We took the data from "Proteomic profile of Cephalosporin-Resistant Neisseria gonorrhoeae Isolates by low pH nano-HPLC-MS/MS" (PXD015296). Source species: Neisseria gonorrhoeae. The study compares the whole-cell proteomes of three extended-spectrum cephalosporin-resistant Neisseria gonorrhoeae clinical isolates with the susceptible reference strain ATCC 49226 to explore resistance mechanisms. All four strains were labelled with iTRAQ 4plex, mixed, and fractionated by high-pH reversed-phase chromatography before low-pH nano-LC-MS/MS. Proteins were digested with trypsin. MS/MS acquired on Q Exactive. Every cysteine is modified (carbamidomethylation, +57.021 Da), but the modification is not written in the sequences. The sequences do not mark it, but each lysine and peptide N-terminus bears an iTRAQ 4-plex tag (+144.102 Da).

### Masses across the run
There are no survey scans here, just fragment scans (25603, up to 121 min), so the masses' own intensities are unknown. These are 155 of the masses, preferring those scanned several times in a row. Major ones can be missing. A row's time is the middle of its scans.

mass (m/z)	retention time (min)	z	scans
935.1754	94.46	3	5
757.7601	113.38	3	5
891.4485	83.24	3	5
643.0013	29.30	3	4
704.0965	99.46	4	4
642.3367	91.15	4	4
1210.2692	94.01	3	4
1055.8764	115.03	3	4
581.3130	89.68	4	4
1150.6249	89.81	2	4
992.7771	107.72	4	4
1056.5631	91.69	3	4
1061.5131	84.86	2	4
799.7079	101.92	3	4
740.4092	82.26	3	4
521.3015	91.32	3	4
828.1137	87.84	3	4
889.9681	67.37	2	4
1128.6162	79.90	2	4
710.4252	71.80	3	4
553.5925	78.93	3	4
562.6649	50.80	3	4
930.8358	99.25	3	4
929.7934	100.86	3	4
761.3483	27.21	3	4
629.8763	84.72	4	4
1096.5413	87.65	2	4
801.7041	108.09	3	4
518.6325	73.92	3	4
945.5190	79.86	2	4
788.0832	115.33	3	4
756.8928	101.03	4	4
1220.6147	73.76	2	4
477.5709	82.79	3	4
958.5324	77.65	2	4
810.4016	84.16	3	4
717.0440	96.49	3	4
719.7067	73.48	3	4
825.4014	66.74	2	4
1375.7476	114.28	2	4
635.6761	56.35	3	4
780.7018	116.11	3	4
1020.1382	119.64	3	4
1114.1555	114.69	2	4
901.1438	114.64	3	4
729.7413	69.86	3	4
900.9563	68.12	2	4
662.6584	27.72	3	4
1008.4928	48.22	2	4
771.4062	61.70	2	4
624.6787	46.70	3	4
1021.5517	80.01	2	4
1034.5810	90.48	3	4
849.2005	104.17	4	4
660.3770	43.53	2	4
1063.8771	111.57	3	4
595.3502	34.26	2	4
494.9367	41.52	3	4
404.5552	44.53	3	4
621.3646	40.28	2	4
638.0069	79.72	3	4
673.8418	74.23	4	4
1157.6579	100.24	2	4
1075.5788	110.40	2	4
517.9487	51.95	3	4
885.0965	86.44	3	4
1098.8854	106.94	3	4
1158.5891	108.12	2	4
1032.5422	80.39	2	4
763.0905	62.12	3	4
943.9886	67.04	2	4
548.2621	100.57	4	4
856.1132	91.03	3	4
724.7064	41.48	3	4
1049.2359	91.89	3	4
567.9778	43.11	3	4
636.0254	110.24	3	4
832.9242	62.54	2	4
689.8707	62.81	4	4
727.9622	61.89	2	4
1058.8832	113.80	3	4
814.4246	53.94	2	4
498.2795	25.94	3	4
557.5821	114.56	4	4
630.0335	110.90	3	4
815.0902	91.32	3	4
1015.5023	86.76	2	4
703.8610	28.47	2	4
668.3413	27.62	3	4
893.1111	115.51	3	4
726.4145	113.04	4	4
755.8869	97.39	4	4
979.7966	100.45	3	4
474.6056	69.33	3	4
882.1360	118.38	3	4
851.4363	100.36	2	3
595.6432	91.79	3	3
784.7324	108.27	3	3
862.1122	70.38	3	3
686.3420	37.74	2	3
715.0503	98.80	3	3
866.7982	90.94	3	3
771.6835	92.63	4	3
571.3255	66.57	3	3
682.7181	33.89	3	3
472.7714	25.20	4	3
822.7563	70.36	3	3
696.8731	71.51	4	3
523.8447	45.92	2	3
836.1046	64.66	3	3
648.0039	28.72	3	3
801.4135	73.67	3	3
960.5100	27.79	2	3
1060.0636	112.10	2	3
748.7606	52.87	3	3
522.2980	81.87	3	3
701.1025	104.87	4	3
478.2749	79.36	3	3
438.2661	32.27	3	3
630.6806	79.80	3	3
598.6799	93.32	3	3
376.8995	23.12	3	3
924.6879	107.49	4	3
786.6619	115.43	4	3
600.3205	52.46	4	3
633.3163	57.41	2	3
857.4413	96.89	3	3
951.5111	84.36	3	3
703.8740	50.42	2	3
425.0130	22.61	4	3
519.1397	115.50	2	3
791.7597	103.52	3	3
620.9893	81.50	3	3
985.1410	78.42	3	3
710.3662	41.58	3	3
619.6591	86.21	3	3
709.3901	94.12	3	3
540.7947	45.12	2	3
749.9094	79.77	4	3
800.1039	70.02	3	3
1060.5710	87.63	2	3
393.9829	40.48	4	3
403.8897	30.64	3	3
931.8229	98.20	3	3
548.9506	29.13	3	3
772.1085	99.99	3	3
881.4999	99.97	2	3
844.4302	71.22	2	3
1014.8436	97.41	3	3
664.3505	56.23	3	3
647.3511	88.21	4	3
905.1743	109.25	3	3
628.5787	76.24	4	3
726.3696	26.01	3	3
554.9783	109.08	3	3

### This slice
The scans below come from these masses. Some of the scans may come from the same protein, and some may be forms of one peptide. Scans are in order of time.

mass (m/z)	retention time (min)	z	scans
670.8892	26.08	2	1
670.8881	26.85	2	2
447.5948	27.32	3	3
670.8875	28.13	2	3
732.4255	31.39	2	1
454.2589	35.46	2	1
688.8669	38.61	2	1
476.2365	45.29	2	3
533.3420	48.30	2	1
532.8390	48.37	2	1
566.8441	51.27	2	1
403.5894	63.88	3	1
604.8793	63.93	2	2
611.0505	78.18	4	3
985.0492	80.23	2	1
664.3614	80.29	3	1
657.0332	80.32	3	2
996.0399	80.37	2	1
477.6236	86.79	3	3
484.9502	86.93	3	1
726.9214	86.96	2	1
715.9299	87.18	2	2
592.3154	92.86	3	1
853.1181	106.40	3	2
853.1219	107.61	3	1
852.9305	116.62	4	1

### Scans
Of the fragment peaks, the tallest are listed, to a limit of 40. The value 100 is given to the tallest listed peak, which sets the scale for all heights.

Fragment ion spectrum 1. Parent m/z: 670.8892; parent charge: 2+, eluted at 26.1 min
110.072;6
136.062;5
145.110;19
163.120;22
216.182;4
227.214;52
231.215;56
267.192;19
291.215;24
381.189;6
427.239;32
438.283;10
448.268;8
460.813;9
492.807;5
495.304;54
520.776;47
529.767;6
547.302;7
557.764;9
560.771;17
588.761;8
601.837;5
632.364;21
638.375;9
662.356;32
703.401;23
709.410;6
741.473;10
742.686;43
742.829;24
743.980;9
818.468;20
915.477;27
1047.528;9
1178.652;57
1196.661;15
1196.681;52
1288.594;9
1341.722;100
Potential peptides: no confident match

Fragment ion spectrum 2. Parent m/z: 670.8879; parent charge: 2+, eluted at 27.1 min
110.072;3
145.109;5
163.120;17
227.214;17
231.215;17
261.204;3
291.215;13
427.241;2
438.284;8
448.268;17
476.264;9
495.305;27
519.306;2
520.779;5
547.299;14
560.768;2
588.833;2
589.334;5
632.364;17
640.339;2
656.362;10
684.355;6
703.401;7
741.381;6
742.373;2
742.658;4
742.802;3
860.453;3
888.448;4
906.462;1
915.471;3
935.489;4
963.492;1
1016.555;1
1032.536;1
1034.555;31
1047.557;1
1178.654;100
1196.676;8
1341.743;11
Potential peptides:
#1 M(+15.99)RIAAEFAK [unlikely]
Peak assignments: y1 = 291.215, b4 = 632.364, b5 = 703.401, b8-18 = 1032.536, whole tag = 145.109

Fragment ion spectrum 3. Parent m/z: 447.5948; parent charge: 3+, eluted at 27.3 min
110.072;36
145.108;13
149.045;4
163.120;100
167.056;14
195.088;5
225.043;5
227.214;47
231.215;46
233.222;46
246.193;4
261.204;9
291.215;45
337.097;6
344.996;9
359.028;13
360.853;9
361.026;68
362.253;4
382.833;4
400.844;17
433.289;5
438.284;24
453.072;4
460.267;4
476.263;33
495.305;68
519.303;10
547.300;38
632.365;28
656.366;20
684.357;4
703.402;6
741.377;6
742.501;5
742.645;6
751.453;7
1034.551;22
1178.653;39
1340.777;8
Potential peptides:
#1 M(+15.99)RIAAEFAK [unlikely]
Peak assignments: y1 = 291.215, y2 = 362.253, b4 = 632.365, b5 = 703.402, whole tag = 145.108

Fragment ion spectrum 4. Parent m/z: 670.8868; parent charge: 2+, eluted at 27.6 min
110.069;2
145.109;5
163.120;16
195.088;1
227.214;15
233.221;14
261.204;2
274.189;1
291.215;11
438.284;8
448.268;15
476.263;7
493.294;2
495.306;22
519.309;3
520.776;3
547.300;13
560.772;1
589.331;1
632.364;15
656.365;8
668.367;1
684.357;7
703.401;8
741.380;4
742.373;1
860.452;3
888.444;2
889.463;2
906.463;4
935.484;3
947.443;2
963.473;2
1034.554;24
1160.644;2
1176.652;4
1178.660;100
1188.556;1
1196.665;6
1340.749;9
Potential peptides:
#1 M(+15.99)RIAAEFAK [unlikely]
Peak assignments: y1 = 291.215, b4 = 632.364, b5 = 703.401, y1-17 = 274.189, whole tag = 145.109

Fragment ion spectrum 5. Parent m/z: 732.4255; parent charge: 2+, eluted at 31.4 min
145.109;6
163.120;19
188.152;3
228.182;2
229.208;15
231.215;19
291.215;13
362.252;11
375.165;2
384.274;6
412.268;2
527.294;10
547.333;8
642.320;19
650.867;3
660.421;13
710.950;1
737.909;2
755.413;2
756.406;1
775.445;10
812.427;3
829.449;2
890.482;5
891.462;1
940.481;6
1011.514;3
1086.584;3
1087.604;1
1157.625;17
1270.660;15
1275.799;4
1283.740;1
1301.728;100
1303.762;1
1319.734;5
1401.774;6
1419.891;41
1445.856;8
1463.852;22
Potential peptides: not identified

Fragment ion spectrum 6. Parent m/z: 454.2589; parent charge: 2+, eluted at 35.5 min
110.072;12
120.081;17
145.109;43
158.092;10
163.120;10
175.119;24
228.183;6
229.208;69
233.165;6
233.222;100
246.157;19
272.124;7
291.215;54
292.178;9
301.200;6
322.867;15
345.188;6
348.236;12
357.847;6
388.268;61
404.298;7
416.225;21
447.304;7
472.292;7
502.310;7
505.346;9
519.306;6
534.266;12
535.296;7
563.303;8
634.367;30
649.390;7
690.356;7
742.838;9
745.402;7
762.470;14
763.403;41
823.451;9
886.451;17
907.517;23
Potential peptides:
#1 EAAFIGR [confident]
Peak assignments: y1 = 175.119, y6 = 634.367, b2 = 345.188, b3 = 416.225, b4 = 563.303, y1-17 = 158.092, a1 = 246.157, a4 = 535.296, p = 907.517, immonium F = 120.081, whole tag = 145.109

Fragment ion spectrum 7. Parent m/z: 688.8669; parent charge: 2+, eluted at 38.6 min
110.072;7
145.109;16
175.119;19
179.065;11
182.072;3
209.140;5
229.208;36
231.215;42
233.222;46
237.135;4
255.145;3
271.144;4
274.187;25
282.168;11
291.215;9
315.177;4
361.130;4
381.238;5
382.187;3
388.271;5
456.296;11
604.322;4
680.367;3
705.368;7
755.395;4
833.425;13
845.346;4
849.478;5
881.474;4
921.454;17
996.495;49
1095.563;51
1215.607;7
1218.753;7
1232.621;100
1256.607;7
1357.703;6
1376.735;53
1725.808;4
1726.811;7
Potential peptides:
#1 HVYQTMANIR [confident]
Peak assignments: y1 = 175.119, y5 = 604.322, y6 = 705.368, y7 = 833.425, y8 = 996.495, y9 = 1095.563, b1 = 282.168, b2 = 381.238, b5-18 = 755.395, immonium H = 110.072, whole tag = 145.109

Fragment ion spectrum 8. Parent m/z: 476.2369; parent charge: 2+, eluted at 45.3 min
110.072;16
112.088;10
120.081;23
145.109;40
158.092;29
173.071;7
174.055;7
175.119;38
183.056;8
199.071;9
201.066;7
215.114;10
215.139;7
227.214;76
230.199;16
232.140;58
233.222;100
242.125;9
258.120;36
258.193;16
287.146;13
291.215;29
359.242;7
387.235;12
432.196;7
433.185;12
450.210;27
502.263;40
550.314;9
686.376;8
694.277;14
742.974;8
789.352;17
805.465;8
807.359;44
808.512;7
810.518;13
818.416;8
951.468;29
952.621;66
Potential peptides:
#1 LESMDGR [confident]
Peak assignments: y1 = 175.119, y2 = 232.140, y6 = 694.277, b1 = 258.193, b2 = 387.235, y1-17 = 158.092, y2-17 = 215.114, a1 = 230.199, a2 = 359.242, p = 951.468, immonium R-17 = 112.088, whole tag = 145.109

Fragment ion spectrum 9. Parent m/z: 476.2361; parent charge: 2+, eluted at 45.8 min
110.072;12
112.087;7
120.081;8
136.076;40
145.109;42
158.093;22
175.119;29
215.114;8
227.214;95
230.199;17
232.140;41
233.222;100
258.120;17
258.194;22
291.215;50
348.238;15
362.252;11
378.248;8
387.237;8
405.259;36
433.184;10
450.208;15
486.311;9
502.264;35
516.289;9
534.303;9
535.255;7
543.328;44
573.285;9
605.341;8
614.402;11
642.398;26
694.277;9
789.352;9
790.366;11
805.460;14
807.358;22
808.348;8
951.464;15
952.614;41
The same precursor as scan 8. Shared peaks include scan 8's b1, b2, y1, y2 and y6.
Potential peptides:
#1 LESMDGR [confident]
Peak assignments: y1 = 175.119, y2 = 232.140, y6 = 694.277, b1 = 258.194, b2 = 387.237, y1-17 = 158.093, y2-17 = 215.114, a1 = 230.199, p = 951.464, immonium R-17 = 112.087, whole tag = 145.109

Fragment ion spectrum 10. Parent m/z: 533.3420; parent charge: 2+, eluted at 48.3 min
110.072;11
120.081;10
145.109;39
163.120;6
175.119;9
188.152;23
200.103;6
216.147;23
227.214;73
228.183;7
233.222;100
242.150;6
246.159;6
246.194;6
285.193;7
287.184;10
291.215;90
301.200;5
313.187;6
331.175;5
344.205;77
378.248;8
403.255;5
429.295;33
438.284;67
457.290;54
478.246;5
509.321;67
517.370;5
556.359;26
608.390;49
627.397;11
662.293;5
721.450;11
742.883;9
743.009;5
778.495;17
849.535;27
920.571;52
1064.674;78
Potential peptides:
#1 AAGIVAFK isolated at M+1 [confident]
Peak assignments: y1 = 291.215, y2 = 438.284, y3 = 509.321, y4 = 608.390, y6 = 778.495, y7 = 849.535, b1 = 216.147, b2 = 287.184, b3 = 344.205, b4 = 457.290, b5 = 556.359, b6 = 627.397, a1 = 188.152, a4 = 429.295, p = 1064.674, int. AGI = 242.150, immonium F = 120.081, whole tag = 145.109

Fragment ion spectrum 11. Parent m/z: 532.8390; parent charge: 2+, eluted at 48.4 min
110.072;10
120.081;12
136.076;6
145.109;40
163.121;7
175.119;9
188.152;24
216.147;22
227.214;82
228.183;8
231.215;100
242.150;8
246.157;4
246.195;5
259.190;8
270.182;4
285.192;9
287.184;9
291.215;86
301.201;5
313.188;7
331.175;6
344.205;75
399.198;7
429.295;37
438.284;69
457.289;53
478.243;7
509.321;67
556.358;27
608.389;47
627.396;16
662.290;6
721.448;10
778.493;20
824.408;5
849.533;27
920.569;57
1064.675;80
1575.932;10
Potential peptides:
#1 AAGIVAFK [confident]
Peak assignments: y1 = 291.215, y2 = 438.284, y3 = 509.321, y4 = 608.389, y6 = 778.493, y7 = 849.533, b1 = 216.147, b2 = 287.184, b3 = 344.205, b4 = 457.289, b5 = 556.358, b6 = 627.396, a1 = 188.152, a2 = 259.190, a4 = 429.295, p = 1064.675, int. AGI = 242.150, int. GIV = 270.182, immonium F = 120.081, whole tag = 145.109

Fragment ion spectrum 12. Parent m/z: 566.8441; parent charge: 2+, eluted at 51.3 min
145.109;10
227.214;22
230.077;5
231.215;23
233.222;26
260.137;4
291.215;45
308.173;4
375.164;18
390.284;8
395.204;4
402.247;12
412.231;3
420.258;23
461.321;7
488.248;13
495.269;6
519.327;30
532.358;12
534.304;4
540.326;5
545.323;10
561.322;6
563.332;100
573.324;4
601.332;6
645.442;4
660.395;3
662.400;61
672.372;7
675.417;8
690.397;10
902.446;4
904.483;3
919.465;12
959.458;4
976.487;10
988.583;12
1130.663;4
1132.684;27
Potential peptides: no peptide assigned

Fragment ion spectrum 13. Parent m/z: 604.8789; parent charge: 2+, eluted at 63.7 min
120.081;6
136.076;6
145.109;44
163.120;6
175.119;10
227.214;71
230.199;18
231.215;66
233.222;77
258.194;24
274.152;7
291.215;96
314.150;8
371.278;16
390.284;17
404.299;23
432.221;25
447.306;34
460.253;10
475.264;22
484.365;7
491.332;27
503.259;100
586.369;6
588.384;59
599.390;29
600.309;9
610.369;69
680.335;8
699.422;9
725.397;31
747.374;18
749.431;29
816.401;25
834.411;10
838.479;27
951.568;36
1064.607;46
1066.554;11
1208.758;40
Potential peptides:
#1 ILLDYGVK [confident]
Peak assignments: y1 = 291.215, y2 = 390.284, y3 = 447.306, y4 = 610.369, y5 = 725.397, y6 = 838.479, y7 = 951.568, b1 = 258.194, b2 = 371.278, b3 = 484.365, b4 = 599.390, a1 = 230.199, p = 1208.758, immonium Y = 136.076, whole tag = 145.109
Probably co-isolated: ETGAPFSMEEPSLK, 3+, precursor 604.31. Ions: y2 = 404.299, b3 = 432.221, y3 = 491.332, b4 = 503.259, y4 = 588.384, b5 = 600.309, b7 = 834.411

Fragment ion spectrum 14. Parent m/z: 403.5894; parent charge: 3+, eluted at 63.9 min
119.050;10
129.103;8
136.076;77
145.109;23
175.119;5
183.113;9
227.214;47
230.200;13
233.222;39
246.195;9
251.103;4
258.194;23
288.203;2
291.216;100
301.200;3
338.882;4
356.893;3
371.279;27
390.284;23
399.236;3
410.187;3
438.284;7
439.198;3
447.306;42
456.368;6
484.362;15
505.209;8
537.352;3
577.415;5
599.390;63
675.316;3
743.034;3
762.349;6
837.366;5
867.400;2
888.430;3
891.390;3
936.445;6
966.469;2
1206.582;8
Same neutral mass as scan 13, at another charge and at about the same time. The peaks in common include scan 13's b1, b2, b3, b4, y1, y2 and y3.
Potential peptides:
#1 ILLDYGVK [confident]
Peak assignments: y1 = 291.216, y2 = 390.284, y3 = 447.306, b1 = 258.194, b2 = 371.279, b3 = 484.362, b4 = 599.390, a1 = 230.200, a3 = 456.368, immonium Y = 136.076, whole tag = 145.109

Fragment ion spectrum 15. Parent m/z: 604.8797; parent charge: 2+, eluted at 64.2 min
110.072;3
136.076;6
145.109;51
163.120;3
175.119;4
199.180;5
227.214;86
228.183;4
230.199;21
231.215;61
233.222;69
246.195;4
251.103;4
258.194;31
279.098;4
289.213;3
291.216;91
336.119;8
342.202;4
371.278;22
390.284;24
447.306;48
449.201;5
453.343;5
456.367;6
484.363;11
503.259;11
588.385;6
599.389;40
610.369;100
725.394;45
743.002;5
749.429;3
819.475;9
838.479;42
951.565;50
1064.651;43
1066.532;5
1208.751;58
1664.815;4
Same neutral mass as scan 14, at another charge and at about the same time. Recurring here: that scan's b1, b2, b3, b4, y1, y2 and y3.
Potential peptides:
#1 ILLDYGVK [confident]
Peak assignments: y1 = 291.216, y2 = 390.284, y3 = 447.306, y4 = 610.369, y5 = 725.394, y6 = 838.479, y7 = 951.565, b1 = 258.194, b2 = 371.278, b3 = 484.363, b4 = 599.389, b6 = 819.475, a1 = 230.199, a3 = 456.367, p = 1208.751, int. DY-28 = 251.103, int. DY = 279.098, int. DYG = 336.119, int. LLD = 342.202, int. LDYG = 449.201, immonium Y = 136.076, whole tag = 145.109

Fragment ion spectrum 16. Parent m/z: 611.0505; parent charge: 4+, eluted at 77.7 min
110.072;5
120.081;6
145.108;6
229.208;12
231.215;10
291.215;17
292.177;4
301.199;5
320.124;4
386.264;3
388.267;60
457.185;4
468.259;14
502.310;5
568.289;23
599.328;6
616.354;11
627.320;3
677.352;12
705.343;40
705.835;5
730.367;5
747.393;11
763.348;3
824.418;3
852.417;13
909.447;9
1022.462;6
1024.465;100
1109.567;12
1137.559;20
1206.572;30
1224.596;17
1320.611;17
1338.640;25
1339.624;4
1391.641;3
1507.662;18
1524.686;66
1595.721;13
Potential peptides: unidentified

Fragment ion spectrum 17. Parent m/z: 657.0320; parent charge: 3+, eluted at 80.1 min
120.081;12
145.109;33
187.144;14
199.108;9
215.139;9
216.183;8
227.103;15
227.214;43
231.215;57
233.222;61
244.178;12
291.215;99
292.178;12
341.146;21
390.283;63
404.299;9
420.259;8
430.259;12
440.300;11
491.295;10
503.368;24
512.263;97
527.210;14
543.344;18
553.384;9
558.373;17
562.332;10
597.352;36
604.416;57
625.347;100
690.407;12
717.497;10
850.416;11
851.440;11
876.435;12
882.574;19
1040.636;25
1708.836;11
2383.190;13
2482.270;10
Potential peptides:
#1 FYGIPENADTITLVK [confident]
Peak assignments: y1 = 291.215, y2 = 390.283, y3 = 503.368, y4 = 604.416, y5 = 717.497, b1 = 292.178, b3 = 512.263, b4 = 625.347, b6 = 851.440, a4 = 597.352, int. TI-28 = 187.144, int. PE-28 = 199.108, int. TI = 215.139, int. PE = 227.103, int. PEN = 341.146, int. PENAD = 527.210, immonium F = 120.081, whole tag = 145.109

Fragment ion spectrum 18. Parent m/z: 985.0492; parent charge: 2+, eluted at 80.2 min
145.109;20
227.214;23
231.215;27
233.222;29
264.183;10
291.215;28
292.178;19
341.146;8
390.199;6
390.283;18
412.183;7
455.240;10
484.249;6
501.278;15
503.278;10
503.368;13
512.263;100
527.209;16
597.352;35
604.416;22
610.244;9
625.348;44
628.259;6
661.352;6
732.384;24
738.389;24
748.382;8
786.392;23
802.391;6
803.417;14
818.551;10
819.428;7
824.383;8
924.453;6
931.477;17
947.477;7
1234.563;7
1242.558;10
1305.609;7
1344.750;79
The same neutral mass as scan 17, at another charge and at about the same time. Shared peaks include scan 17's b1, b3, b4, y1, y2, y3 and y4.
Potential peptides:
#1 FYGIPENADTITLVK [confident]
Peak assignments: y1 = 291.215, y2 = 390.283, y3 = 503.368, y4 = 604.416, y6 = 818.551, y11 = 1344.750, b1 = 292.178, b2 = 455.240, b3 = 512.263, b4 = 625.348, b7-18 = 947.477, a1 = 264.183, a4 = 597.352, int. PEN = 341.146, int. PENA = 412.183, int. PENAD = 527.209, int. PENADT = 628.259, whole tag = 145.109

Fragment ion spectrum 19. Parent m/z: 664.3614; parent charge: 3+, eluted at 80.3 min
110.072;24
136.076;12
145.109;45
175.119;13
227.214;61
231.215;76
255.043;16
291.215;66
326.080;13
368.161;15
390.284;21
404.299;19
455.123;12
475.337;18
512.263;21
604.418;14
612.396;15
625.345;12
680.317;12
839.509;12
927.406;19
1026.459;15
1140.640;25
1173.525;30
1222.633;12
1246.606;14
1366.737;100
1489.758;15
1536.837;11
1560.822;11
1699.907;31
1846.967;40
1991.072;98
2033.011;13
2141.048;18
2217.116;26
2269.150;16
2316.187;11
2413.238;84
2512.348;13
Compared with scan 18, this peptide measures about 21.98 Da heavier. Shared peaks include scan 18's b3, b4, y1, y2 and y4. Shifted by that mass: that scan's y11 to 1366.737.
Potential peptides:
#1 FYGIPENADTITLVK + a sodium ion in place of a proton (+21.982 Da) (site open) [probable]
Peak assignments: y1 = 291.215, y2 = 390.284, y4 = 604.418, y9 = 1140.640, y11 = 1366.737, y13 = 1536.837, y14 = 1699.907, b3 = 512.263, b4 = 625.345, b9 = 1173.525, p = 1991.072, immonium Y = 136.076, whole tag = 145.109

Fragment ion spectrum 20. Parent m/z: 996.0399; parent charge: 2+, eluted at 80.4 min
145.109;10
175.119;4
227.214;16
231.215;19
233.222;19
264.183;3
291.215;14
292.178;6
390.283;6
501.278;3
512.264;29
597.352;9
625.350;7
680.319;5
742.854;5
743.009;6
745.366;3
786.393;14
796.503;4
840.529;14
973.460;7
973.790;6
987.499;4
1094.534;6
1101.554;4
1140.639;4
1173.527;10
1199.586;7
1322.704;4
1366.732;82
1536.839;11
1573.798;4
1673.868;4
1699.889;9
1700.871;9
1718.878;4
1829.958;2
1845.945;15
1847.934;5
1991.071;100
The same neutral mass as scan 19, at another charge and at about the same time. The peaks in common include that scan's b4, b9, y1, y2, y9, y11, y13 and y14.
Potential peptides:
#1 FYGIPENADTITLVK, carrying a sodium ion in place of a proton (+21.982 Da) at an undetermined site [probable]
Peak assignments: y1 = 291.215, y2 = 390.283, y9 = 1140.639, y11 = 1366.732, y13 = 1536.839, y14 = 1699.889, b1 = 292.178, b3 = 512.264, b4 = 625.350, b9 = 1173.527, b14 = 1700.871, a1 = 264.183, a4 = 597.352, p = 1991.071, whole tag = 145.109

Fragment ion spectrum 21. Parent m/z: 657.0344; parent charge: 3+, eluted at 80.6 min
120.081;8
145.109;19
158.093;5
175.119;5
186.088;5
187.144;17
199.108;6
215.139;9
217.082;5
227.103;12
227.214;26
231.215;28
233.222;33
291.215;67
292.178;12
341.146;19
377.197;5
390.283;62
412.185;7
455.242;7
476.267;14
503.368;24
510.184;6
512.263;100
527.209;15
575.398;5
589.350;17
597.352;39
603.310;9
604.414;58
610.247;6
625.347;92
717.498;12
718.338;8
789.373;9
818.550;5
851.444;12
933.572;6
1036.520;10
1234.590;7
The same neutral mass as scan 18, in a different charge state and at about the same time. Recurring here: scan 18's b2, b3, b4, y1, y2, y3, y4 and y6.
Potential peptides:
#1 FYGIPENADTITLVK [confident]
Peak assignments: y1 = 291.215, y2 = 390.283, y3 = 503.368, y4 = 604.414, y5 = 717.498, y6 = 818.550, y7 = 933.572, b1 = 292.178, b2 = 455.242, b3 = 512.263, b4 = 625.347, b6 = 851.444, b8 = 1036.520, b10-18 = 1234.590, a4 = 597.352, int. NA-28 = 158.093, int. NA = 186.088, int. TI-28 = 187.144, int. PE-28 = 199.108, int. TI = 215.139, int. DT = 217.082, int. PE = 227.103, int. PEN = 341.146, int. PENA = 412.185, int. PENAD = 527.209, immonium F = 120.081, whole tag = 145.109
Probably co-isolated: MTVLFTGVNAADADEIR, 3+, precursor 656.34. Ions: y1 = 175.119, b2 = 377.197, b3 = 476.267, b4 = 589.350, y5 = 603.310, y6 = 718.338, y7 = 789.373

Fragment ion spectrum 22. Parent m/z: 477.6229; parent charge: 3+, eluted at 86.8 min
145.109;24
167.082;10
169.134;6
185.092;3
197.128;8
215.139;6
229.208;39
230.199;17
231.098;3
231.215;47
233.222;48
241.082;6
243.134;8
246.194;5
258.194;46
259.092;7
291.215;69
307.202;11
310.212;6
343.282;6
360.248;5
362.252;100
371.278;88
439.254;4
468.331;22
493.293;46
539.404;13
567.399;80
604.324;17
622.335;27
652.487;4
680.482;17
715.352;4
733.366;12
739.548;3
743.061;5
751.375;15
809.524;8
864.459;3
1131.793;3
Potential peptides:
#1 LIPVLEEMAK [confident]
Peak assignments: y1 = 291.215, y2 = 362.252, y3 = 493.293, y4 = 622.335, y5 = 751.375, y6 = 864.459, b1 = 258.194, b2 = 371.278, b3 = 468.331, b4 = 567.399, b5 = 680.482, b6 = 809.524, y4-18 = 604.324, y5-18 = 733.366, a1 = 230.199, a2 = 343.282, a4 = 539.404, a5 = 652.487, int. PV-28 = 169.134, int. PV = 197.128, int. LE-28 = 215.139, int. EE-28 = 231.098, int. EE-18 = 241.082, int. LE = 243.134, int. EE = 259.092, int. IPV = 310.212, int. PVLE = 439.254, whole tag = 145.109

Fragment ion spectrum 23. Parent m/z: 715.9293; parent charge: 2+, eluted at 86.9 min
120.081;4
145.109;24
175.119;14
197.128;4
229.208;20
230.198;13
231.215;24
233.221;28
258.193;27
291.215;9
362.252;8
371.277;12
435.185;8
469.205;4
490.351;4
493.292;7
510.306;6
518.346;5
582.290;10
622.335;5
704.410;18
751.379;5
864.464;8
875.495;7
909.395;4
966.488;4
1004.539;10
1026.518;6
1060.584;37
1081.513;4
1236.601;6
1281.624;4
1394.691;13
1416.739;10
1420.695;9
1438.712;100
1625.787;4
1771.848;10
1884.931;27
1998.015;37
The same neutral mass as scan 22, in a different charge state and at about the same time. The peaks in common include scan 22's b1, b2, y1, y2, y3, y4, y5 and y6.
Potential peptides:
#1 LIPVLEEMAK [confident]
Peak assignments: y1 = 291.215, y2 = 362.252, y3 = 493.292, y4 = 622.335, y5 = 751.379, y6 = 864.464, y8 = 1060.584, b1 = 258.193, b2 = 371.277, a1 = 230.198, whole tag = 145.109

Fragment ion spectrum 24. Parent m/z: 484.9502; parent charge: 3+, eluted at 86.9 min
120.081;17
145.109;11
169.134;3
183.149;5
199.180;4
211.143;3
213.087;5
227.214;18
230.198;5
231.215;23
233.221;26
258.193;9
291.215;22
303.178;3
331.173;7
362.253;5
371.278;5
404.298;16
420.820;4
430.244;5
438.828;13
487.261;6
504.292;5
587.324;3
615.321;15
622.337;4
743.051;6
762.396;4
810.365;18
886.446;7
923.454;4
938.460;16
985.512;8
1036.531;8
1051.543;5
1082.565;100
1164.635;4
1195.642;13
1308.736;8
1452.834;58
Against scan 22, the neutral mass is about 21.98 Da heavier. Shared peaks include that scan's b1, b2, y1 and y2. Moved by the same mass: scan 22's y6 to 886.446.
Potential peptides:
#1 LIPVLEEMAK plus a sodium ion in place of a proton (+21.982 Da), site not determined [probable]
Peak assignments: y1 = 291.215, y2 = 362.253, y6 = 886.446, y7 = 985.512, y8 = 1082.565, y9 = 1195.642, b1 = 258.193, b2 = 371.278, a1 = 230.198, p = 1452.834, whole tag = 145.109

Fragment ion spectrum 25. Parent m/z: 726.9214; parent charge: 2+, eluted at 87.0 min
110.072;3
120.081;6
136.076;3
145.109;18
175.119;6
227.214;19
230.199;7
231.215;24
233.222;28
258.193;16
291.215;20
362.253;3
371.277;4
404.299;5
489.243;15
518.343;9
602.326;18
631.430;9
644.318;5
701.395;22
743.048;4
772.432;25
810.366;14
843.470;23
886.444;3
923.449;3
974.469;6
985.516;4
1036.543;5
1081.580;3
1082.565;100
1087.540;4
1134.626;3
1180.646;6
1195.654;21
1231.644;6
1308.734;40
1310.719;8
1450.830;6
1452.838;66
Same neutral mass as scan 24, at another charge and at about the same time. Shared peaks include scan 24's b1, b2, y1, y2, y6, y7, y8 and y9.
Potential peptides:
#1 LIPVLEEMAK with a sodium ion in place of a proton (+21.982 Da); the site is not settled [probable]
Peak assignments: y1 = 291.215, y2 = 362.253, y4 = 644.318, y6 = 886.444, y7 = 985.516, y8 = 1082.565, y9 = 1195.654, b1 = 258.193, b2 = 371.277, a1 = 230.199, p = 1452.838, whole tag = 145.109

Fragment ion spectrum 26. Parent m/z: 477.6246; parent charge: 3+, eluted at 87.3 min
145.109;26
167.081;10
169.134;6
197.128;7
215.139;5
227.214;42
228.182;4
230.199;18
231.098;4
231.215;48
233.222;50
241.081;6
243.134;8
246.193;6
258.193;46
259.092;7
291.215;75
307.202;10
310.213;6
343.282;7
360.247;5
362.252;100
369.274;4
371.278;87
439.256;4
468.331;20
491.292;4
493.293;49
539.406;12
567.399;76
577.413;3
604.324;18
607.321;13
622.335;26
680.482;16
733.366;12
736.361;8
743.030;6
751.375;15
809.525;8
The same precursor as scan 22. Recurring here: scan 22's b4, b5, b6, y1, y2, y3, y4 and y5.
Potential peptides:
#1 LIPVLEEMAK [confident]
Peak assignments: y1 = 291.215, y2 = 362.252, y3 = 493.293, y4 = 622.335, y5 = 751.375, b1 = 258.193, b2 = 371.278, b3 = 468.331, b4 = 567.399, b5 = 680.482, b6 = 809.525, y4-18 = 604.324, y5-18 = 733.366, a1 = 230.199, a2 = 343.282, a4 = 539.406, int. PV-28 = 169.134, int. PV = 197.128, int. LE-28 = 215.139, int. EE-28 = 231.098, int. EE-18 = 241.081, int. LE = 243.134, int. EE = 259.092, int. IPV = 310.213, int. PVLE = 439.256, whole tag = 145.109

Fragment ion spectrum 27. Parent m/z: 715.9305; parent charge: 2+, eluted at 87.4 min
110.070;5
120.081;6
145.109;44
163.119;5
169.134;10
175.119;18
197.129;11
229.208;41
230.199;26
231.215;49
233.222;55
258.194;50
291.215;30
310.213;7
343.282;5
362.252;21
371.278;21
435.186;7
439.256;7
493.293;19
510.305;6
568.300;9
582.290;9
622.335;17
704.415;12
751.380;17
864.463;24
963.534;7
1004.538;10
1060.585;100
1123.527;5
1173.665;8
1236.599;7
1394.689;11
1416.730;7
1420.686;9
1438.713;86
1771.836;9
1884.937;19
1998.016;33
Same neutral mass as scan 22, at another charge. Recurring here: that scan's b1, b2, y1, y2, y3, y4, y5 and y6.
Potential peptides:
#1 LIPVLEEMAK [confident]
Peak assignments: y1 = 291.215, y2 = 362.252, y3 = 493.293, y4 = 622.335, y5 = 751.380, y6 = 864.463, y7 = 963.534, y8 = 1060.585, y9 = 1173.665, b1 = 258.194, b2 = 371.278, a1 = 230.199, a2 = 343.282, int. PV-28 = 169.134, int. PV = 197.129, int. IPV = 310.213, int. PVLE = 439.256, int. PVLEE = 568.300, whole tag = 145.109

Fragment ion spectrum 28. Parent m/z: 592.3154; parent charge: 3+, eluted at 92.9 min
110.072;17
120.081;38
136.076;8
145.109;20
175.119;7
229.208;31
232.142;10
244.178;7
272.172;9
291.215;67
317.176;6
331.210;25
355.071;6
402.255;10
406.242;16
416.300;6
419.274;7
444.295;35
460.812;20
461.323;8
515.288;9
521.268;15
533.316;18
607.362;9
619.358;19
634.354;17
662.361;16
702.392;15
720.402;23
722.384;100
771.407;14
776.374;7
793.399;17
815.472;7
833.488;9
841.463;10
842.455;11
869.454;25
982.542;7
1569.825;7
Potential peptides:
#1 SVLYDFLMENQK [confident]
Peak assignments: y1 = 291.215, y2 = 419.274, y3 = 533.316, y4 = 662.361, y5 = 793.399, b1 = 232.142, b2 = 331.210, b3 = 444.295, b4 = 607.362, b5 = 722.384, b6 = 869.454, b7 = 982.542, y5-17 = 776.374, a3 = 416.300, a6 = 841.463, immonium F = 120.081, immonium Y = 136.076, whole tag = 145.109
Probably co-isolated: VLFDTLVAHLDDK, 3+, precursor 592.00. Ions: y2 = 406.242, y3 = 521.268, b4 = 619.358, y4 = 634.354, b5 = 720.402, y5 = 771.407, b6 = 833.488, y6 = 842.455

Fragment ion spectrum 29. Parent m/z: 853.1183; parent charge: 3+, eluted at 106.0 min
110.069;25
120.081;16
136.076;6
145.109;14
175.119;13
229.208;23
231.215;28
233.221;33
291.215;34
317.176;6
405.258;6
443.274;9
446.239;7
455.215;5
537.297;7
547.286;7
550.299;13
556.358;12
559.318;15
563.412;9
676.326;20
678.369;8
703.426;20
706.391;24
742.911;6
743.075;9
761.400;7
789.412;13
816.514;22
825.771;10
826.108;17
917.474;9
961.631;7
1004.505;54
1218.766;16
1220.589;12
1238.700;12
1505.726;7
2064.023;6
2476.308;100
Potential peptides:
#1 QGILFLVHGEVTDPEIDIFDR [confident]
Peak assignments: y1 = 175.119, y4 = 550.299, y8 = 1004.505, y10 = 1220.589, y13 = 1505.726, b3 = 443.274, b4 = 556.358, b5 = 703.426, b6 = 816.514, b10 = 1238.700, int. DPEI = 455.215, immonium H = 110.069, immonium F = 120.081, whole tag = 145.109

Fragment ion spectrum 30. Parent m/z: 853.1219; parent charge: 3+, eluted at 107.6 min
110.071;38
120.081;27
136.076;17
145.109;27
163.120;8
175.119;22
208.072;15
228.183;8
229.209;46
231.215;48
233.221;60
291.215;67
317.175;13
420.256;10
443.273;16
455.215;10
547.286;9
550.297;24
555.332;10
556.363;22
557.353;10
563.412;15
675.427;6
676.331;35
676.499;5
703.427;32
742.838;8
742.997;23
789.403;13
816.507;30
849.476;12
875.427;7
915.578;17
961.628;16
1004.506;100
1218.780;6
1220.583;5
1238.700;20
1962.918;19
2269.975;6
The same precursor as scan 29, but 2 min later. Recurring here: that scan's b4, b5, b6, b10, y1, y4, y8 and y10.
Potential peptides:
#1 QGILFLVHGEVTDPEIDIFDR [confident]
Peak assignments: y1 = 175.119, y4 = 550.297, y8 = 1004.506, y10 = 1220.583, b3 = 443.273, b4 = 556.363, b5 = 703.427, b6 = 816.507, b7 = 915.578, b9^2 = 555.332, b10 = 1238.700, a5 = 675.427, int. DPEI = 455.215, immonium H = 110.071, immonium F = 120.081, whole tag = 145.109

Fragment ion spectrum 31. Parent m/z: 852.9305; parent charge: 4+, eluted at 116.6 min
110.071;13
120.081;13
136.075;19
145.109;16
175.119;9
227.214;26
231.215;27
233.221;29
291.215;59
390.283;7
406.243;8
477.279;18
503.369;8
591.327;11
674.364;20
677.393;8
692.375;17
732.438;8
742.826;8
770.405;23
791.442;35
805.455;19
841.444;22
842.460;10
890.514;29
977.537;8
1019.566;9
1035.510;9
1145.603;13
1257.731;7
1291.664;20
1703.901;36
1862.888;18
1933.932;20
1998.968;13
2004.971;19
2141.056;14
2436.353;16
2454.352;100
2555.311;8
Potential peptides: no peptide assigned

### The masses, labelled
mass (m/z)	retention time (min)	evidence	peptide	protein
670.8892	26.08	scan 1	unassigned	-
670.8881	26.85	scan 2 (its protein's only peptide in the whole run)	M(+15.99)RIAAEFAK (only a guess)	Aminotransferase (A0A378VTA8), if the peptide is right (rests on one peptide)
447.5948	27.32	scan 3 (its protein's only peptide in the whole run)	M(+15.99)RIAAEFAK (only a guess)	Aminotransferase (A0A378VTA8), if the peptide is right (rests on one peptide)
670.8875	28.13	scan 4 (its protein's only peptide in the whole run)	M(+15.99)RIAAEFAK (only a guess)	Aminotransferase (A0A378VTA8), if the peptide is right (rests on one peptide)
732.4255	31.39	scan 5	unassigned	-
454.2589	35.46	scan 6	EAAFIGR	pyrC
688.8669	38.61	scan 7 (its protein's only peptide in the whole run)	HVYQTMANIR	Glutathione-regulated potassium-efflux system protein (A0AB74EN19) (rests on one peptide)
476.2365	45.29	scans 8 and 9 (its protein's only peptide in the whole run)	LESMDGR	DUF4375 domain-containing protein (A0AAQ1DVV8) (rests on one peptide)
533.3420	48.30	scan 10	AAGIVAFK isolated at M+1	pyrC
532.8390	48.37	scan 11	AAGIVAFK	pyrC
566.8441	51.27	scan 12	unassigned	-
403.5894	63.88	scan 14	ILLDYGVK	thiD
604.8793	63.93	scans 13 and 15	ILLDYGVK	thiD
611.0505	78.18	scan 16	unassigned	-
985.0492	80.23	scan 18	FYGIPENADTITLVK	pyrC
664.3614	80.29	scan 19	FYGIPENADTITLVK plus a sodium ion in place of a proton (+21.982 Da), site not determined	pyrC
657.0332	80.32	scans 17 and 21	FYGIPENADTITLVK	pyrC
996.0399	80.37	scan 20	FYGIPENADTITLVK and a sodium ion in place of a proton (+21.982 Da), position not fixed by the fragments	pyrC
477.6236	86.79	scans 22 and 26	LIPVLEEMAK	pyrC
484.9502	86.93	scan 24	LIPVLEEMAK and a sodium ion in place of a proton (+21.982 Da), position not fixed by the fragments	pyrC
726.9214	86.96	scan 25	LIPVLEEMAK + a sodium ion in place of a proton (+21.982 Da) (site open)	pyrC
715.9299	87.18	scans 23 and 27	LIPVLEEMAK	pyrC
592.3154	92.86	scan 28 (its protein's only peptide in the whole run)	SVLYDFLMENQK	Uncharacterized protein (A0AB74ESG6) (rests on one peptide)
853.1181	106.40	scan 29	QGILFLVHGEVTDPEIDIFDR	pyrC
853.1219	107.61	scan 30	QGILFLVHGEVTDPEIDIFDR	pyrC
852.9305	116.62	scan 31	unassigned	-

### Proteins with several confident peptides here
- Scans 6, 10, 11, 17, 18, 19, 20, 21, 22, 23, 24, 25, 26, 27, 29 and 30: 5 peptides of Dihydroorotase (pyrC, Q5F9Y1). These scans cover residues 91-98, 118-155 and 299-313 of its 344 residues.